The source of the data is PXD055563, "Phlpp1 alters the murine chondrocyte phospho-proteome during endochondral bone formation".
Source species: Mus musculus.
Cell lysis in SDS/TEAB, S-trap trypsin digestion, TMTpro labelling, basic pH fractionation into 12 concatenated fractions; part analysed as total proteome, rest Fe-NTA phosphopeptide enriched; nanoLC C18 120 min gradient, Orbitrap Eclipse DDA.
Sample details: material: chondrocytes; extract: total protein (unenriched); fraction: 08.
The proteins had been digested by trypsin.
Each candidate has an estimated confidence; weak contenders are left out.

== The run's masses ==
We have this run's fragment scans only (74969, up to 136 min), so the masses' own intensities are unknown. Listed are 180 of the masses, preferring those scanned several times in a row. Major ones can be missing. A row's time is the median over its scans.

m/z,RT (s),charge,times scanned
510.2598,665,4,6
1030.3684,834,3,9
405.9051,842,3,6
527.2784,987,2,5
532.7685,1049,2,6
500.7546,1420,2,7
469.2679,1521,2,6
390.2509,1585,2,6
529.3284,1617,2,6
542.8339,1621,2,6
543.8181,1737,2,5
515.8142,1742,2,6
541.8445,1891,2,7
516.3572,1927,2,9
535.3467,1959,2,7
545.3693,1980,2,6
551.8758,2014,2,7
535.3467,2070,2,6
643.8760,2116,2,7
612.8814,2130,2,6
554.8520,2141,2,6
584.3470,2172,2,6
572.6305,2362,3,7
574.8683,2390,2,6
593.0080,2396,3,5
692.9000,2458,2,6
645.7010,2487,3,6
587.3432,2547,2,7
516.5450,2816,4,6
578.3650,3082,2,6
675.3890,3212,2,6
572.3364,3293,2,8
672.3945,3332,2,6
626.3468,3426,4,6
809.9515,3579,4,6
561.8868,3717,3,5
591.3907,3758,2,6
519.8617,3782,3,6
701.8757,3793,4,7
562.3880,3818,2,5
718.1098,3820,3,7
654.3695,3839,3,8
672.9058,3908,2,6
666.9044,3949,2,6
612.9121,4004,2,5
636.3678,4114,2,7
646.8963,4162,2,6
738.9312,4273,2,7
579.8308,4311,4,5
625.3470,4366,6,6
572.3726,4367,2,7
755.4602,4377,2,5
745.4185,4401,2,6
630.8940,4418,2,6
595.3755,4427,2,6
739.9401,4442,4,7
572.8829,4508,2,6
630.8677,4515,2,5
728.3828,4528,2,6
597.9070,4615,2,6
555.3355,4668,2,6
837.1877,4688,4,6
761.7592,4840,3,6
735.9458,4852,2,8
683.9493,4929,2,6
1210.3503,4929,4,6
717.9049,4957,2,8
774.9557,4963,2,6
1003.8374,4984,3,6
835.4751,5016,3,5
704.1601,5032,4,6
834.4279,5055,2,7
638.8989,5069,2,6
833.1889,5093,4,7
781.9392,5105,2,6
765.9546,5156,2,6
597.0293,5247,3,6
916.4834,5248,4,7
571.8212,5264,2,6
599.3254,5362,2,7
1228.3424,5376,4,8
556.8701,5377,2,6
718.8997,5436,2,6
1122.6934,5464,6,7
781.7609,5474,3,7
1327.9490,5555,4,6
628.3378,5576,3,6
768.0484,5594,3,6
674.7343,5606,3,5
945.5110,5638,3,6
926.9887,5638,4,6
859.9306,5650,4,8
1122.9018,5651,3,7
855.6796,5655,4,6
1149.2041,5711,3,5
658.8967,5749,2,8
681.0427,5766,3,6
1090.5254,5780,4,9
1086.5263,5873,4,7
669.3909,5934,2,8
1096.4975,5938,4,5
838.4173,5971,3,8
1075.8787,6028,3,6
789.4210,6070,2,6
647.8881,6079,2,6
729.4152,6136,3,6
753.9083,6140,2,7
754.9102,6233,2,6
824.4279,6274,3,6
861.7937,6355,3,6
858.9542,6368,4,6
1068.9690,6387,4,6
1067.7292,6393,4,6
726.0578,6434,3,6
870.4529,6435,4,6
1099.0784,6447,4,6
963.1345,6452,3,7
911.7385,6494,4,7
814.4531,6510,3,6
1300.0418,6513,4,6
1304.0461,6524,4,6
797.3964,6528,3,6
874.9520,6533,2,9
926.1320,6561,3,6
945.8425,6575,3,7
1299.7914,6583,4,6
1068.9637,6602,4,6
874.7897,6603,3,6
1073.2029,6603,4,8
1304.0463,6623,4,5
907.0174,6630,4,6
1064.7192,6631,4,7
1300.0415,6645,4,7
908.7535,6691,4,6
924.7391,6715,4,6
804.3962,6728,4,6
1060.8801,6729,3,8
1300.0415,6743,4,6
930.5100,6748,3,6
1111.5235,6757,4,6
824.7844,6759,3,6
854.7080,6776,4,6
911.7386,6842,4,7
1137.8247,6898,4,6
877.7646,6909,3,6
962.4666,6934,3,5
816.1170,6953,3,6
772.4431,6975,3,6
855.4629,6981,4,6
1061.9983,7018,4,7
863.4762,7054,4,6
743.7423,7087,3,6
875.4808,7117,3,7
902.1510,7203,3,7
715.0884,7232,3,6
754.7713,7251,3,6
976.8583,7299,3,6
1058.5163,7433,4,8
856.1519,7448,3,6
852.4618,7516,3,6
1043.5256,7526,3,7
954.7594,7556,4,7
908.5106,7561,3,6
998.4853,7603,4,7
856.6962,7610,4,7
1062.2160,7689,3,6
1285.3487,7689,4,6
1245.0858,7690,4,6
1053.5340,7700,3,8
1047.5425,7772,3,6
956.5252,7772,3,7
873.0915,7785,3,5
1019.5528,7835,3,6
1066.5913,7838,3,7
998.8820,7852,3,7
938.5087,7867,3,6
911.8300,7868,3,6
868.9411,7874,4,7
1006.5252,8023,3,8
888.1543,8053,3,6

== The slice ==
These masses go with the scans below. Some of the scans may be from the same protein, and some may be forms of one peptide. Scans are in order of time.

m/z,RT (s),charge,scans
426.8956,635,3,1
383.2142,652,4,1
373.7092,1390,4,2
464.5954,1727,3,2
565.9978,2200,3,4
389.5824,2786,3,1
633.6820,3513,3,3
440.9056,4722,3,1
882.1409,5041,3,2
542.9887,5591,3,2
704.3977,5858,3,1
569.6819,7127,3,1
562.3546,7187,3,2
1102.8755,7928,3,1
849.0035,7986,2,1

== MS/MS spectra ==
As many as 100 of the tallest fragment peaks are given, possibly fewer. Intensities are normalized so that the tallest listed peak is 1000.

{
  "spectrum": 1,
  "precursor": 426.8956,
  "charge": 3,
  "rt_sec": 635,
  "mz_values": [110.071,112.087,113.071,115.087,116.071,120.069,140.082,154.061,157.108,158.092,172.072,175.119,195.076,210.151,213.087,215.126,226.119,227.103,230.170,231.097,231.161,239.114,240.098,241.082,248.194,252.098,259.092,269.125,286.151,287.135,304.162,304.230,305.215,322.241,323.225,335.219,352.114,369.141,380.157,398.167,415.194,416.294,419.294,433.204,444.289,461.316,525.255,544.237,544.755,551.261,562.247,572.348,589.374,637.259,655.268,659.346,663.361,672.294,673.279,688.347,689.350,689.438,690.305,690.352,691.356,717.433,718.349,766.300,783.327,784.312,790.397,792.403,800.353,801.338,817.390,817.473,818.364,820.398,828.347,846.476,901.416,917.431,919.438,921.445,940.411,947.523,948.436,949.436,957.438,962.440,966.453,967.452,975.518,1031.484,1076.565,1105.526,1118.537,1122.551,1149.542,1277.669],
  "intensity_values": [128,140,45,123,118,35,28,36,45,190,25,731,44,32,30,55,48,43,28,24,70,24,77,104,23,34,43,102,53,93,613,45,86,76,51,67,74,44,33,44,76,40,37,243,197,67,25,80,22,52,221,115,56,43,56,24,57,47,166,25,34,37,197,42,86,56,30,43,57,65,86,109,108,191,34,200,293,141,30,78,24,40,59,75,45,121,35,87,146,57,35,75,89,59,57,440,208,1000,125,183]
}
Assignment: (tmtpro)-RQQEEER [very strong, 99%]
Assignments:
imm. R-NH3	112.087
y1-H2O	157.108
y1-NH3	158.092
y1	175.119
b1²⁺	231.161
y2-H2O	286.151
y2-NH3	287.135
y2	304.162
intact tag	305.215
y3-H2O	415.194
y3	433.204
b1	461.316
y4-H2O	544.237
y4	562.247
b2-NH3	572.348
b2	589.374
y5-H2O	672.294
y5-NH3	673.279
a3	689.438
y5	690.305
b3	717.433
y6-H2O	800.353
y6-NH3	801.338
y6	818.364
b4	846.476
a5	947.523
b5	975.518

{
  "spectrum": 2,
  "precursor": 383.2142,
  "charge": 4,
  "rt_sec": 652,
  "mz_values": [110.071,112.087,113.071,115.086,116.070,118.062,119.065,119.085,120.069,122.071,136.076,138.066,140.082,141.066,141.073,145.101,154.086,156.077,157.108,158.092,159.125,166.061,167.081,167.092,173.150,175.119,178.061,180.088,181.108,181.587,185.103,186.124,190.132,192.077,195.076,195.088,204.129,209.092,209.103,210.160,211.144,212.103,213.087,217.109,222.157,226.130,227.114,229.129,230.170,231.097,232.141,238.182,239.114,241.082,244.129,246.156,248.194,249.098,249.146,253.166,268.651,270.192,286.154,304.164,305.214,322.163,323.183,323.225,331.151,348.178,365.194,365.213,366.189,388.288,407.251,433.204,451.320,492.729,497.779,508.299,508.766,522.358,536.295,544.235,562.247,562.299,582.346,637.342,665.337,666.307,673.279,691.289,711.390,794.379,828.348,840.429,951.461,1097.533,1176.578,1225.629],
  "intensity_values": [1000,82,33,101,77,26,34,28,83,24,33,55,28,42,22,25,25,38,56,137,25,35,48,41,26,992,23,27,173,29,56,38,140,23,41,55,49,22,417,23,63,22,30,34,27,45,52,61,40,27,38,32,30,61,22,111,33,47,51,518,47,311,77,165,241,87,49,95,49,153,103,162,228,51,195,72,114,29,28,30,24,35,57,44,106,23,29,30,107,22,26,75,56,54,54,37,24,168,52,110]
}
Assignment: LRHEEEERK(tmtpro) [very strong, 99%]
Assignments:
imm. H	110.071
imm. R-NH3	112.087
b3²⁺	204.129
b2-NH3	253.166
b4²⁺	268.651
b2	270.192
intact tag	305.214
b3	407.251
y1	451.320
y5²⁺	497.779
a4	508.299
b4	536.295
int. EEER	544.235
y6²⁺	562.299
a5	637.342
b5	665.337
b6	794.379

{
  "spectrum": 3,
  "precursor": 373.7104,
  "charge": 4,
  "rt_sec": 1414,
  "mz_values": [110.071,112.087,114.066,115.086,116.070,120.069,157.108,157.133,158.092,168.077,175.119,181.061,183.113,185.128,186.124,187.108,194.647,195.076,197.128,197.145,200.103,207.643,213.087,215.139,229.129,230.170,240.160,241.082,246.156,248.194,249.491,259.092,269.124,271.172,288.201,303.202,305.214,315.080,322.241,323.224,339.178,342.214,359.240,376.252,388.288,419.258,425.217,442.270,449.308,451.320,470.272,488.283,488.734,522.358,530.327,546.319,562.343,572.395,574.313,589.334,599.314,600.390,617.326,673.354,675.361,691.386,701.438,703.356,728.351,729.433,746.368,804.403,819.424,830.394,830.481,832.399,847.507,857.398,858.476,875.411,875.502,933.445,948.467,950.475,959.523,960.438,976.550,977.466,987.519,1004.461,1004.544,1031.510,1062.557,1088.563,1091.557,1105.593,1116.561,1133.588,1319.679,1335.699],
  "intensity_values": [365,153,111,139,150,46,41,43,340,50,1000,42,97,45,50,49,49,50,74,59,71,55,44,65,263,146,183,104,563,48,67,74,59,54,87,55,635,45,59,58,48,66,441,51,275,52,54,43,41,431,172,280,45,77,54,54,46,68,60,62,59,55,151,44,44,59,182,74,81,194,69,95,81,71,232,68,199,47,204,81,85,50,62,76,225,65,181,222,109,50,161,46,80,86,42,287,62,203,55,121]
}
Assignment: (tmtpro)-RREEEELAR [very strong, 99%]
Assignments:
imm. R-NH3	112.087
y1-H2O	157.108
y1-NH3	158.092
y1	175.119
y2-NH3	229.129
y2	246.156
b3³⁺	249.491
intact tag	305.214
y3-NH3	342.214
y3	359.240
y4-H2O	470.272
y4	488.283
y5-H2O	599.314
b2-NH3	600.390
y5	617.326
y6-H2O	728.351
b3-NH3	729.433
y6	746.368
a4	847.507
y7-H2O	857.398
b4-NH3	858.476
y7	875.411
b4	875.502
a5	976.550
b5-NH3	987.519
b5	1004.544
y8	1031.510
a6	1105.593
b6-NH3	1116.561
b6	1133.588

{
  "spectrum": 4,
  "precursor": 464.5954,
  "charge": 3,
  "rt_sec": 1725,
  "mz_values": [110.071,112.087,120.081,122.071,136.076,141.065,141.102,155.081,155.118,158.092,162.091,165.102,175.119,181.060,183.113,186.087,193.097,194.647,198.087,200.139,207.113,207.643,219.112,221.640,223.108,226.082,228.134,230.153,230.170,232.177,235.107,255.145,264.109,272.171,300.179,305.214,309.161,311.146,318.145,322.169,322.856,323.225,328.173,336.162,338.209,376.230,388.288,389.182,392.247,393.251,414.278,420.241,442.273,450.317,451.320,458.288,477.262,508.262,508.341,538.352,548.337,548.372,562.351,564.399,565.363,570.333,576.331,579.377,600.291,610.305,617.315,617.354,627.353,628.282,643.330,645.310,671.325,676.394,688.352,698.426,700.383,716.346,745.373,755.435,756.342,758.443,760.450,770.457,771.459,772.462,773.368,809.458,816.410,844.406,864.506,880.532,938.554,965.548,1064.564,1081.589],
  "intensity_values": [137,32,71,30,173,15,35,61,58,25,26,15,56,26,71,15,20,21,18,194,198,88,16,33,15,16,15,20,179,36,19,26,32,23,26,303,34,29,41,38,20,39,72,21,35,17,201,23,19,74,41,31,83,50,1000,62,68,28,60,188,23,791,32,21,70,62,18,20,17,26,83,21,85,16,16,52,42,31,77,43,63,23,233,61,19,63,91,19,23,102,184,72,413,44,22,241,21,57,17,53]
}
Assignment: GNRPGYAGAPK(tmtpro) [very strong, 99%]
Assignments:
imm. R-NH3	112.087
imm. Y	136.076
a3	300.179
intact tag	305.214
b3-NH3	311.146
int. PGY	318.145
b3	328.173
int. PGYA	389.182
y1	451.320
y2	548.372
a6	617.315
b6-NH3	628.282
b6	645.310
a7	688.352
b7	716.346
a8	745.373
b8-NH3	756.342
b8	773.368
a9	816.410
b9	844.406

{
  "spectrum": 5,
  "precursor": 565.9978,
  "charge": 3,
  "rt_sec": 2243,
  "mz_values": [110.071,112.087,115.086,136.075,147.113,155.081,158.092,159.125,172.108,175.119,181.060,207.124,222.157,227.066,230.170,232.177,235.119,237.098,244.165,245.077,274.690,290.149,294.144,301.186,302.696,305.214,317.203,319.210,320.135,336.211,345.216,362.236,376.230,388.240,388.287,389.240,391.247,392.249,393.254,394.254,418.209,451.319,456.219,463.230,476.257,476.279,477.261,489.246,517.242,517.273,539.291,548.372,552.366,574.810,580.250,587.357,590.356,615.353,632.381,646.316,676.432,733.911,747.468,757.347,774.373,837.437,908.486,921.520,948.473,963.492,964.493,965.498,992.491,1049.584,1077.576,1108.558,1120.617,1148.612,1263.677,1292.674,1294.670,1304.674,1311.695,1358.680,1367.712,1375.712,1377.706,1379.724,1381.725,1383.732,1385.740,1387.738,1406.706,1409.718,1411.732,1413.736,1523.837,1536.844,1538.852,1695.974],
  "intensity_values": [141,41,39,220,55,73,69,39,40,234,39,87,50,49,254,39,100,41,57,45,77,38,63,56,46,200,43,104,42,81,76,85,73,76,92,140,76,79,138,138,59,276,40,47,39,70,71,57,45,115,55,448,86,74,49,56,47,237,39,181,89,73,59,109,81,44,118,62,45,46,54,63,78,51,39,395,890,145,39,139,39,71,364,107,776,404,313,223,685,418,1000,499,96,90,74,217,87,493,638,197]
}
Relative to scan 4, this peptide measures about 304.21 Da heavier. The peaks in common include scan 4's y1 and y2. Shifted by that mass: that scan's b3 to 632.381, b8 to 1077.576, b9 to 1148.612.
Assignment: (tmtpro)-GNRPGYAGAPK(tmtpro) [strong, 90%]
Assignments:
imm. R-NH3	112.087
imm. Y	136.075
y2²⁺	274.690
intact tag	305.214
b1	362.236
y1	451.319
b2	476.279
b8²⁺	539.291
y2	548.372
b9²⁺	574.810
b3-NH3	615.353
b3	632.381
y4	676.432
y5	747.468
a8	1049.584
b8	1077.576
a9	1120.617
b9	1148.612
parent	1695.974

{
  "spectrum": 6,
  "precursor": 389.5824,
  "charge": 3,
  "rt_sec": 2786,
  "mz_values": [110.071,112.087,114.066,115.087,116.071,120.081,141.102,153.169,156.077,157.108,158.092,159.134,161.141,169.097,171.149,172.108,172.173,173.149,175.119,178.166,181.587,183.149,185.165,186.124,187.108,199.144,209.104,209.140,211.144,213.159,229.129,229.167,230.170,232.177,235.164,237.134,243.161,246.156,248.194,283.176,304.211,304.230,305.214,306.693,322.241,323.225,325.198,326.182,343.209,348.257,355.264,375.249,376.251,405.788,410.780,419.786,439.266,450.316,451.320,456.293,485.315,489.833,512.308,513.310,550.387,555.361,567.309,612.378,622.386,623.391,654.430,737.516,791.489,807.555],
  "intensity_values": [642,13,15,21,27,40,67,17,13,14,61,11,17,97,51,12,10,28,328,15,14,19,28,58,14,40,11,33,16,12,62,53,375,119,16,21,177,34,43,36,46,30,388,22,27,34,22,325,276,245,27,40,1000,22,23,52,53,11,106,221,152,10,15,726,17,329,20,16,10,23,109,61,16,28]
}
Assignment: (tmtpro)-AHVVLPAR [very strong, 99%]
Assignments:
imm. H	110.071
imm. R-NH3	112.087
int. PA-CO	141.102
y1-H2O	157.108
y1-NH3	158.092
int. PA	169.097
int. VV-CO	171.149
y3²⁺	172.108
y1	175.119
int. LP-CO	183.149
int. VL-CO	185.165
int. VV	199.144
int. HV-CO	209.140
int. LP	211.144
int. VL	213.159
y2-NH3	229.129
int. HV	237.134
y2	246.156
intact tag	305.214
b3²⁺	306.693
y3-H2O	325.198
y3-NH3	326.182
y3	343.209
a1	348.257
b1	376.251
y4-NH3	439.266
y4	456.293
a2	485.315
b2	513.310
y5	555.361
b3	612.378
y6	654.430
y7	791.489

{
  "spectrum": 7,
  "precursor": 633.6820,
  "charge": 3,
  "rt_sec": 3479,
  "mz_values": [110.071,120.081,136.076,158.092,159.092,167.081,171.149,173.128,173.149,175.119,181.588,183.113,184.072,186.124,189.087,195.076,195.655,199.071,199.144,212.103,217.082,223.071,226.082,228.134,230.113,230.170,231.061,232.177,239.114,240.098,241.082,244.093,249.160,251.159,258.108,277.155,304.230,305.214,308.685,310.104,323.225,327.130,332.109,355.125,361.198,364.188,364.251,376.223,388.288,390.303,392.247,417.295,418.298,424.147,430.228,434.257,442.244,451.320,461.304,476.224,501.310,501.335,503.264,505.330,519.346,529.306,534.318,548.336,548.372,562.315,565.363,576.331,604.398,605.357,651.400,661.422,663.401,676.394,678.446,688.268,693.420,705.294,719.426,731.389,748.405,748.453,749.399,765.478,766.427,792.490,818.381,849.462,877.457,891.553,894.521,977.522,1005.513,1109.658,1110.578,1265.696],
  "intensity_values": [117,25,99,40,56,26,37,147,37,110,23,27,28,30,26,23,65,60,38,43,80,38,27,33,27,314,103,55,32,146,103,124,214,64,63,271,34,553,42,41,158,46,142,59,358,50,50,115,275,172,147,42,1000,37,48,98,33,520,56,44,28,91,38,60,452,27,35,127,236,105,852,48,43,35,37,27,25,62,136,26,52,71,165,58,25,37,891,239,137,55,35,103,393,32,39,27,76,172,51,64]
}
Assignment: (tmtpro)-ITDDQQESLNK(tmtpro) [very strong, 99%]
Assignments:
int. TD-CO	189.087
int. TD-H2O	199.071
int. TD	217.082
int. LN	228.134
int. QE-CO	230.113
int. DD	231.061
int. QE-H2O	240.098
int. DQ	244.093
int. QE	258.108
intact tag	305.214
int. TDD	332.109
a1	390.303
b1	418.298
y1	451.320
b2-H2O	501.335
b2	519.346
y2-NH3	548.336
y2	565.363
y3-NH3	661.422
y3	678.446
b4-H2O	731.389
y4-NH3	748.453
b4	749.399
y4	765.478
a5	849.462
b5	877.457
y5	894.521
a6	977.522
b6	1005.513

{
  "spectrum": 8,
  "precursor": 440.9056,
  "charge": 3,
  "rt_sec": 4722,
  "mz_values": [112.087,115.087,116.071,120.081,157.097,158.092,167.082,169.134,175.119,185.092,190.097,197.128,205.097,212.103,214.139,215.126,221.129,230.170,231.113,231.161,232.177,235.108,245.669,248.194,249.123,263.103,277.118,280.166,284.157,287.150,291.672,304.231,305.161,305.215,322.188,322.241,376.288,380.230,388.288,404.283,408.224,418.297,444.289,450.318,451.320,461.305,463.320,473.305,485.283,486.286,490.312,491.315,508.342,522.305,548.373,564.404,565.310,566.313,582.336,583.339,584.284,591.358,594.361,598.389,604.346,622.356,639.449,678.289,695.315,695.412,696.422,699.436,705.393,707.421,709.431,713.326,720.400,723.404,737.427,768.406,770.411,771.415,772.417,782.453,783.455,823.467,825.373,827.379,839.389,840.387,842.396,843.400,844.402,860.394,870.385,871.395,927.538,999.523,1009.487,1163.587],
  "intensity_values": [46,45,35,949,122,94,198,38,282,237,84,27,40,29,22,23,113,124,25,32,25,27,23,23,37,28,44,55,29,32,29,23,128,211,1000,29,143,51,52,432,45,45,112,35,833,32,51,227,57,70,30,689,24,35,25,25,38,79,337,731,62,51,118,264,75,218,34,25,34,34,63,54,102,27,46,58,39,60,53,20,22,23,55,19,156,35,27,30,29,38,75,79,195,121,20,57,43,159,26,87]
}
Assignment: (tmtpro)-RFEFDFR [very strong, 99%]
Assignments:
imm. R-NH3	112.087
imm. F	120.081
y1-NH3	158.092
y1	175.119
b1²⁺	231.161
y2-NH3	305.161
intact tag	305.215
y2	322.188
y4	584.284
b2-NH3	591.358
y5-H2O	695.315
a3	709.431
y5	713.326
b3-NH3	720.400
b3	737.427
y6	860.394
b5	999.523

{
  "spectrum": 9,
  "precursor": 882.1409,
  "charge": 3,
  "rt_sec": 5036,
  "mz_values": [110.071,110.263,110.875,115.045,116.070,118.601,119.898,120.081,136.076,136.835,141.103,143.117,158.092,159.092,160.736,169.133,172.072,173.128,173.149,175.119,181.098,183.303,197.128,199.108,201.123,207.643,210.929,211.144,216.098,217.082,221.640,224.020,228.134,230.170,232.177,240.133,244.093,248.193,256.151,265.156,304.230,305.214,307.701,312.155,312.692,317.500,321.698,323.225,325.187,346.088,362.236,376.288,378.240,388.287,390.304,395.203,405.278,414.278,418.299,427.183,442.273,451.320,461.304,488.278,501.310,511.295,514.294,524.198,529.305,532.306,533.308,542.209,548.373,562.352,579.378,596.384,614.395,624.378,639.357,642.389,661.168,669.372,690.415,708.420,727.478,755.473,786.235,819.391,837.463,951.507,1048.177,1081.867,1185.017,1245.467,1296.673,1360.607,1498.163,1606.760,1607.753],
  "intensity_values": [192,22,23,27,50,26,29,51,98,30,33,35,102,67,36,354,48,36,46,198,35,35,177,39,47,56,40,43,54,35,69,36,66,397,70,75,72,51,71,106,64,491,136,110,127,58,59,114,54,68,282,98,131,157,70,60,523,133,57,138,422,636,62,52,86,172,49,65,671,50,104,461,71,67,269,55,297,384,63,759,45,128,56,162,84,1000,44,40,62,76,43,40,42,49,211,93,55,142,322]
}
Assignment: (tmtpro)-HSILPVDDDINGLNEEQK(tmtpro) [very strong, 99%]
Assignments:
imm. H	110.071
int. PV-CO	169.133
int. NG	172.072
int. SI-CO	173.128
int. PV	197.128
int. SI	201.123
int. LP	211.144
int. NE-CO	216.098
b1²⁺	221.640
int. IN	228.134
int. NE	244.093
b2-H2O²⁺	256.151
b2²⁺	265.156
intact tag	305.214
int. PVD	312.155
b3-H2O²⁺	312.692
b3²⁺	321.698
int. DDD	346.088
b4²⁺	378.240
a1	414.278
int. PVDD	427.183
b1	442.273
y1	451.320
a2	501.310
b2-H2O	511.295
b2	529.305
int. PVDDD	542.209
y2-NH3	562.352
y2	579.378
a3	614.395
b3-H2O	624.378
b3	642.389
y3-H2O	690.415
y3	708.420
a4	727.478
b4	755.473
y4	837.463
y5	951.507
b9	1296.673

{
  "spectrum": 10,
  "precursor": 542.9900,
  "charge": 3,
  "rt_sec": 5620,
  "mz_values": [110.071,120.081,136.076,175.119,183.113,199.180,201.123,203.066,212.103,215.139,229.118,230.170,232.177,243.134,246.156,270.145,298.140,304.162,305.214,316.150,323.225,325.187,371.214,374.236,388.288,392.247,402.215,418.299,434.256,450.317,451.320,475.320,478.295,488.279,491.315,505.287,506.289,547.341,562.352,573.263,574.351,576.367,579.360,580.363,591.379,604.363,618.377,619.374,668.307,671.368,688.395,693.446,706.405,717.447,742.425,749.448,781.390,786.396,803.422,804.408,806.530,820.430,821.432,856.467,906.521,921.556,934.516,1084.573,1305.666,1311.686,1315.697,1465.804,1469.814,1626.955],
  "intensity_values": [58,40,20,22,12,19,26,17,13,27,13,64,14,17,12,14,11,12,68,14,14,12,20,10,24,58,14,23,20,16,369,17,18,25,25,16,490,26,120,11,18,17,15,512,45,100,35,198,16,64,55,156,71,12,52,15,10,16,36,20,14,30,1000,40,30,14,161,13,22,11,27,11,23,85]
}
Assignment: (tmtpro)-SNLSDLLEK(tmtpro) [very strong, 99%]
Assignments:
int. LS-H2O	183.113
int. LS	201.123
int. SD	203.066
int. LE-CO	215.139
int. DL	229.118
int. LE	243.134
int. LSD-H2O	298.140
intact tag	305.214
int. LSD	316.150
b1	392.247
y1	451.320
a2	478.295
b2-H2O	488.279
b2	506.289
y2-H2O	562.352
y2	580.363
a3	591.379
b3	619.374
b4-H2O	688.395
y3	693.446
b4	706.405
b5-H2O	803.422
b5-NH3	804.408
y4	806.530
b5	821.432
a6	906.521
y5	921.556
b6	934.516
parent	1626.955

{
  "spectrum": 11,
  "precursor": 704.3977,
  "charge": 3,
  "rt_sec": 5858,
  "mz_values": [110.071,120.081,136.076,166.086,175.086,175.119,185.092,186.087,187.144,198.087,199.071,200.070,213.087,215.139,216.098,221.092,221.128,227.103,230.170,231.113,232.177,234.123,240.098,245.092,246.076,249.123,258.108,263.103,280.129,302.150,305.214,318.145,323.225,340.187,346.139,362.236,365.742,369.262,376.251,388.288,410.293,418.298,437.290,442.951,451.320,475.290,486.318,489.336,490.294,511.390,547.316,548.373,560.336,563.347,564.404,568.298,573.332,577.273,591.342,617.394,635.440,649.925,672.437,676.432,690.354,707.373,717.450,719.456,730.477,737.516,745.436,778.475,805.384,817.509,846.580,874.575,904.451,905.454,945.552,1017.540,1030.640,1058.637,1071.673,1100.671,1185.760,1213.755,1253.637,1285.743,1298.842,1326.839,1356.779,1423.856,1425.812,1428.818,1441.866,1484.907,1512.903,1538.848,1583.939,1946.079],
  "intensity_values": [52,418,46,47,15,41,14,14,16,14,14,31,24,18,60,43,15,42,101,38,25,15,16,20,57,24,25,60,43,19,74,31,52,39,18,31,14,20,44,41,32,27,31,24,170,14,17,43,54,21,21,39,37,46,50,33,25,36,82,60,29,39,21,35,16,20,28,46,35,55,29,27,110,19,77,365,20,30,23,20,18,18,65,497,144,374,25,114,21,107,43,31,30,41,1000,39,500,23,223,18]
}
Assignment: (tmtpro)-K(tmtpro)HPELIDAAFTNF [very strong, 99%]
Assignments:
imm. H	110.071
imm. F	120.081
y1	166.086
int. TN-H2O	198.087
int. TN	216.098
int. FT-CO	221.128
int. PE	227.103
int. FT-H2O	231.113
int. FT	249.123
int. DAA	258.108
y2-NH3	263.103
y2	280.129
intact tag	305.214
int. PEL	340.187
b1²⁺	369.262
b3²⁺	486.318
int. PELID	568.298
b1	737.516
a2	846.580
b2	874.575
b4	1100.671
a5	1185.760
b5	1213.755
a6	1298.842
b6	1326.839
b7-H2O	1423.856
b7	1441.866
a8	1484.907
b8	1512.903
b9	1583.939

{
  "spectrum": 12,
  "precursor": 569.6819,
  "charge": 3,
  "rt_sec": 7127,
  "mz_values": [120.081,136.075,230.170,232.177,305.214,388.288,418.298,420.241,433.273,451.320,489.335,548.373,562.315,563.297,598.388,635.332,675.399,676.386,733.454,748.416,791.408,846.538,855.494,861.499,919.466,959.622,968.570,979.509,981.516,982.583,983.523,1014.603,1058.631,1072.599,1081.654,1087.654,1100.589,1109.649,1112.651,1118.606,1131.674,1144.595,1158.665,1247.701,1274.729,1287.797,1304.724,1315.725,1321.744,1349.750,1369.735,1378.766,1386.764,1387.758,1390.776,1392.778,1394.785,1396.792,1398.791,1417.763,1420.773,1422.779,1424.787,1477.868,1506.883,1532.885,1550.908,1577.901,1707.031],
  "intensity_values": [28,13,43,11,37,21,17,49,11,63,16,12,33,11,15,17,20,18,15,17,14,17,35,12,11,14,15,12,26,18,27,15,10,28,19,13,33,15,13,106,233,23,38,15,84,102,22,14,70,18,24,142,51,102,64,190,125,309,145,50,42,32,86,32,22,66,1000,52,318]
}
Assignment: no peptide assigned

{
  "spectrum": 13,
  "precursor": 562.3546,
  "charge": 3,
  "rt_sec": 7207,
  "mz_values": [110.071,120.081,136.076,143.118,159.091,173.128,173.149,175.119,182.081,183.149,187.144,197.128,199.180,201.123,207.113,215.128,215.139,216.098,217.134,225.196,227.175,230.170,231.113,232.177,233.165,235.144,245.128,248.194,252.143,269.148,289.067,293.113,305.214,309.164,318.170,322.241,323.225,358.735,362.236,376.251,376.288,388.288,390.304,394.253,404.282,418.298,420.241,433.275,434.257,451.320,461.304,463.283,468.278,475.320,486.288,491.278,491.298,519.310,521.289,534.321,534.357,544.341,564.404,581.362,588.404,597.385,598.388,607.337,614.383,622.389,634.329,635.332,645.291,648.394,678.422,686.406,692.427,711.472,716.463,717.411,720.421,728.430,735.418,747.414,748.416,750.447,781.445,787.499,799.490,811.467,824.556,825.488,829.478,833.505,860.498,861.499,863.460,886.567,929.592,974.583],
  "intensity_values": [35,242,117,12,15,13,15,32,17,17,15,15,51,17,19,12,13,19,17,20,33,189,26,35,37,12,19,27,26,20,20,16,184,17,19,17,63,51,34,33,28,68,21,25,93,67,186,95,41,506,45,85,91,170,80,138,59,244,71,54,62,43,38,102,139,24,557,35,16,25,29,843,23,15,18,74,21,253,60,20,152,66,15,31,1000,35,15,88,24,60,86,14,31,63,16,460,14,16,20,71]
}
Assignment: (tmtpro)-DTNLLILFK(tmtpro) [very strong, 99%]
Assignments:
imm. F	120.081
int. LL-CO	199.180
int. TN	216.098
int. LL	227.175
intact tag	305.214
b1	420.241
y1	451.320
b2	521.289
y2-NH3	581.362
y2	598.388
a3	607.337
b3	635.332
y3	711.472
a4	720.421
b4	748.416
y4	824.556
a5	833.505
b5	861.499
b6	974.583

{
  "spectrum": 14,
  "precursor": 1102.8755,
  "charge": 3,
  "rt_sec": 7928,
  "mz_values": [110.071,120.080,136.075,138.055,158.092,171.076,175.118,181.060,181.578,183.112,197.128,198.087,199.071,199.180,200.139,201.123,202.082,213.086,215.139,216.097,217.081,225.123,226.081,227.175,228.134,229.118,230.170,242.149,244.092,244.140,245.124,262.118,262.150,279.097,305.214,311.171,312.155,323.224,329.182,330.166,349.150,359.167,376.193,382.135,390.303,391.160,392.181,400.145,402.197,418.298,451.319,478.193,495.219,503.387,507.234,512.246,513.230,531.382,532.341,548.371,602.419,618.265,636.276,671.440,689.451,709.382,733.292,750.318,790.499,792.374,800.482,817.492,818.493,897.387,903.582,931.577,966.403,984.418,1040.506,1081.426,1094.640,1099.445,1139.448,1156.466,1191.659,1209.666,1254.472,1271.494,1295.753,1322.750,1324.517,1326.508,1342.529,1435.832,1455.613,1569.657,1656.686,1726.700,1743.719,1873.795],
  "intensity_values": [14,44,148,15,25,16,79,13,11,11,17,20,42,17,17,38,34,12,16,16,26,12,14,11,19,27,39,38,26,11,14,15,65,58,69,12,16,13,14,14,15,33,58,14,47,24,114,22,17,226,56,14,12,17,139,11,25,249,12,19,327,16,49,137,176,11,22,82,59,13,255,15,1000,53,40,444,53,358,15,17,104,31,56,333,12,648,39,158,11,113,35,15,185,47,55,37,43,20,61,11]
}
Assignment: (tmtpro)-LLASEIYDILQSSNLADGDSFNEMNSR [very strong, 99%]
Assignments:
imm. F	120.080
imm. Y	136.075
y1-NH3	158.092
y1	175.118
int. QS-H2O	198.087
int. SE-H2O	199.071
int. IL-CO	199.180
int. NL-CO	200.139
int. DI-CO	201.123
int. SN	202.082
int. QS	216.097
int. SE	217.081
int. NE-H2O	226.081
int. IL	227.175
int. NL	228.134
int. DI	229.118
int. LQ	242.149
int. NE	244.092
y2-H2O	244.140
y2-NH3	245.124
int. FN	262.118
y2	262.150
int. YD	279.097
intact tag	305.214
int. LQS-H2O	311.171
int. SEI-H2O	312.155
int. LQS	329.182
int. SEI	330.166
int. SFN	349.150
y3-NH3	359.167
y3	376.193
a1	390.303
int. FNE	391.160
int. IYD	392.181
int. SSNL	402.197
b1	418.298
int. SFNE	478.193
a2	503.387
y4	507.234
b2	531.382
b3	602.419
y5-H2O	618.265
y5	636.276
b4-H2O	671.440
b4	689.451
y6-NH3	733.292
y6	750.318
a5	790.499
b5-H2O	800.482
b5	818.493
y7	897.387
a6	903.582
b6	931.577
y8-H2O	966.403
y8	984.418
y9-H2O	1081.426
b7	1094.640
y9	1099.445
y10-NH3	1139.448
y10	1156.466
b8-H2O	1191.659
b8	1209.666
y11-NH3	1254.472
y11	1271.494
b9	1322.750
y12-H2O	1324.517
y12	1342.529
b10	1435.832
y13	1455.613
y14	1569.657
y15	1656.686
y16-NH3	1726.700
y16	1743.719

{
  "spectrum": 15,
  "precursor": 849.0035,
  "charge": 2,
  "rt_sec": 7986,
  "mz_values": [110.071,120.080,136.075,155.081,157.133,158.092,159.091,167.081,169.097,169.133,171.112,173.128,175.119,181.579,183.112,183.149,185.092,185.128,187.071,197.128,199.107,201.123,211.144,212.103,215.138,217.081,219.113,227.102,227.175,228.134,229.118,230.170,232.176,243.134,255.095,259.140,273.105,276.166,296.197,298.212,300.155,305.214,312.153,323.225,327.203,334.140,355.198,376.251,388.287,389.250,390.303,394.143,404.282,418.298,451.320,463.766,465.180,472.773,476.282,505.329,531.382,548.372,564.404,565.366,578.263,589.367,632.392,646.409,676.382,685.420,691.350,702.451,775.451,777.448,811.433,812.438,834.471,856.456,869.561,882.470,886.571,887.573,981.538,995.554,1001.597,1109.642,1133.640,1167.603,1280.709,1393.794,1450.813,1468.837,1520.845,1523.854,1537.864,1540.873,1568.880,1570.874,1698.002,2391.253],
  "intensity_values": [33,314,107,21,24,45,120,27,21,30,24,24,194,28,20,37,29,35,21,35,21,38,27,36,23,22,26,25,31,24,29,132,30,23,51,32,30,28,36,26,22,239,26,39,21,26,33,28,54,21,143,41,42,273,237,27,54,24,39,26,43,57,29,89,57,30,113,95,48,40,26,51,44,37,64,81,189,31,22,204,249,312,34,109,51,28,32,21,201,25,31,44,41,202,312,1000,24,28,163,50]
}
Assignment: (tmtpro)-IFMDAILLSLTR [very strong, 99%]
Assignments:
imm. F	120.080
y1-NH3	158.092
y1	175.119
y2-NH3	259.140
y2	276.166
int. AIL	298.212
int. DAI	300.155
intact tag	305.214
y3	389.250
a1	390.303
int. FMD	394.143
b1	418.298
int. FMDA	465.180
y4	476.282
b2	565.366
y5	589.367
y6-NH3	685.420
y6	702.451
b4	811.433
b5	882.470
y8	886.571
b6	995.554
y9	1001.597

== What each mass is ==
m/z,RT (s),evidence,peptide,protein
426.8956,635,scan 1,(tmtpro)-RQQEEER,Gigyf2 (or a close relative)
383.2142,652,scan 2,LRHEEEERK(tmtpro),Gigyf2
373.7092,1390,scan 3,(tmtpro)-RREEEELAR,Gigyf2
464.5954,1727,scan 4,GNRPGYAGAPK(tmtpro),Ssb
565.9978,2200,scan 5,(tmtpro)-GNRPGYAGAPK(tmtpro),Ssb
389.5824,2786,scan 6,(tmtpro)-AHVVLPAR,Poglut2
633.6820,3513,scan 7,(tmtpro)-ITDDQQESLNK(tmtpro),Ssb
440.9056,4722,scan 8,(tmtpro)-RFEFDFR,Gigyf2
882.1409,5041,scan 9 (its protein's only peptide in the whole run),(tmtpro)-HSILPVDDDINGLNEEQK(tmtpro),Ivd (rests on one peptide)
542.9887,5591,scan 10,(tmtpro)-SNLSDLLEK(tmtpro),Poglut2
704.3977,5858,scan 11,(tmtpro)-K(tmtpro)HPELIDAAFTNF,Poglut2
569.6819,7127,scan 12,no label,-
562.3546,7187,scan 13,(tmtpro)-DTNLLILFK(tmtpro),Ssb
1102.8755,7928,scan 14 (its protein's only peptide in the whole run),(tmtpro)-LLASEIYDILQSSNLADGDSFNEMNSR,Armc1 (rests on one peptide)
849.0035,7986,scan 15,(tmtpro)-IFMDAILLSLTR,Poglut2

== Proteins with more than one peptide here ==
- Scans 1, 2, 3 and 8: 4 peptides of GRB10-interacting GYF protein 2 (Gigyf2, Q6Y7W8). These scans cover residues 255-261, 772-778, 780-788 and 876-884 of its 1291 residues. 1 of the peptides could also come from a close relative.
- Scans 4, 5, 7 and 13: 3 peptides of Lupus La protein homolog (Ssb, P32067). These scans cover residues 177-185, 317-327 and 357-367 of its 415 residues.
- Scans 6, 10, 11 and 15: 4 peptides of Protein O-glucosyltransferase 2 (Poglut2, Q9JHP7). These scans cover residues 41-48, 212-223, 325-337 and 413-421 of its 502 residues.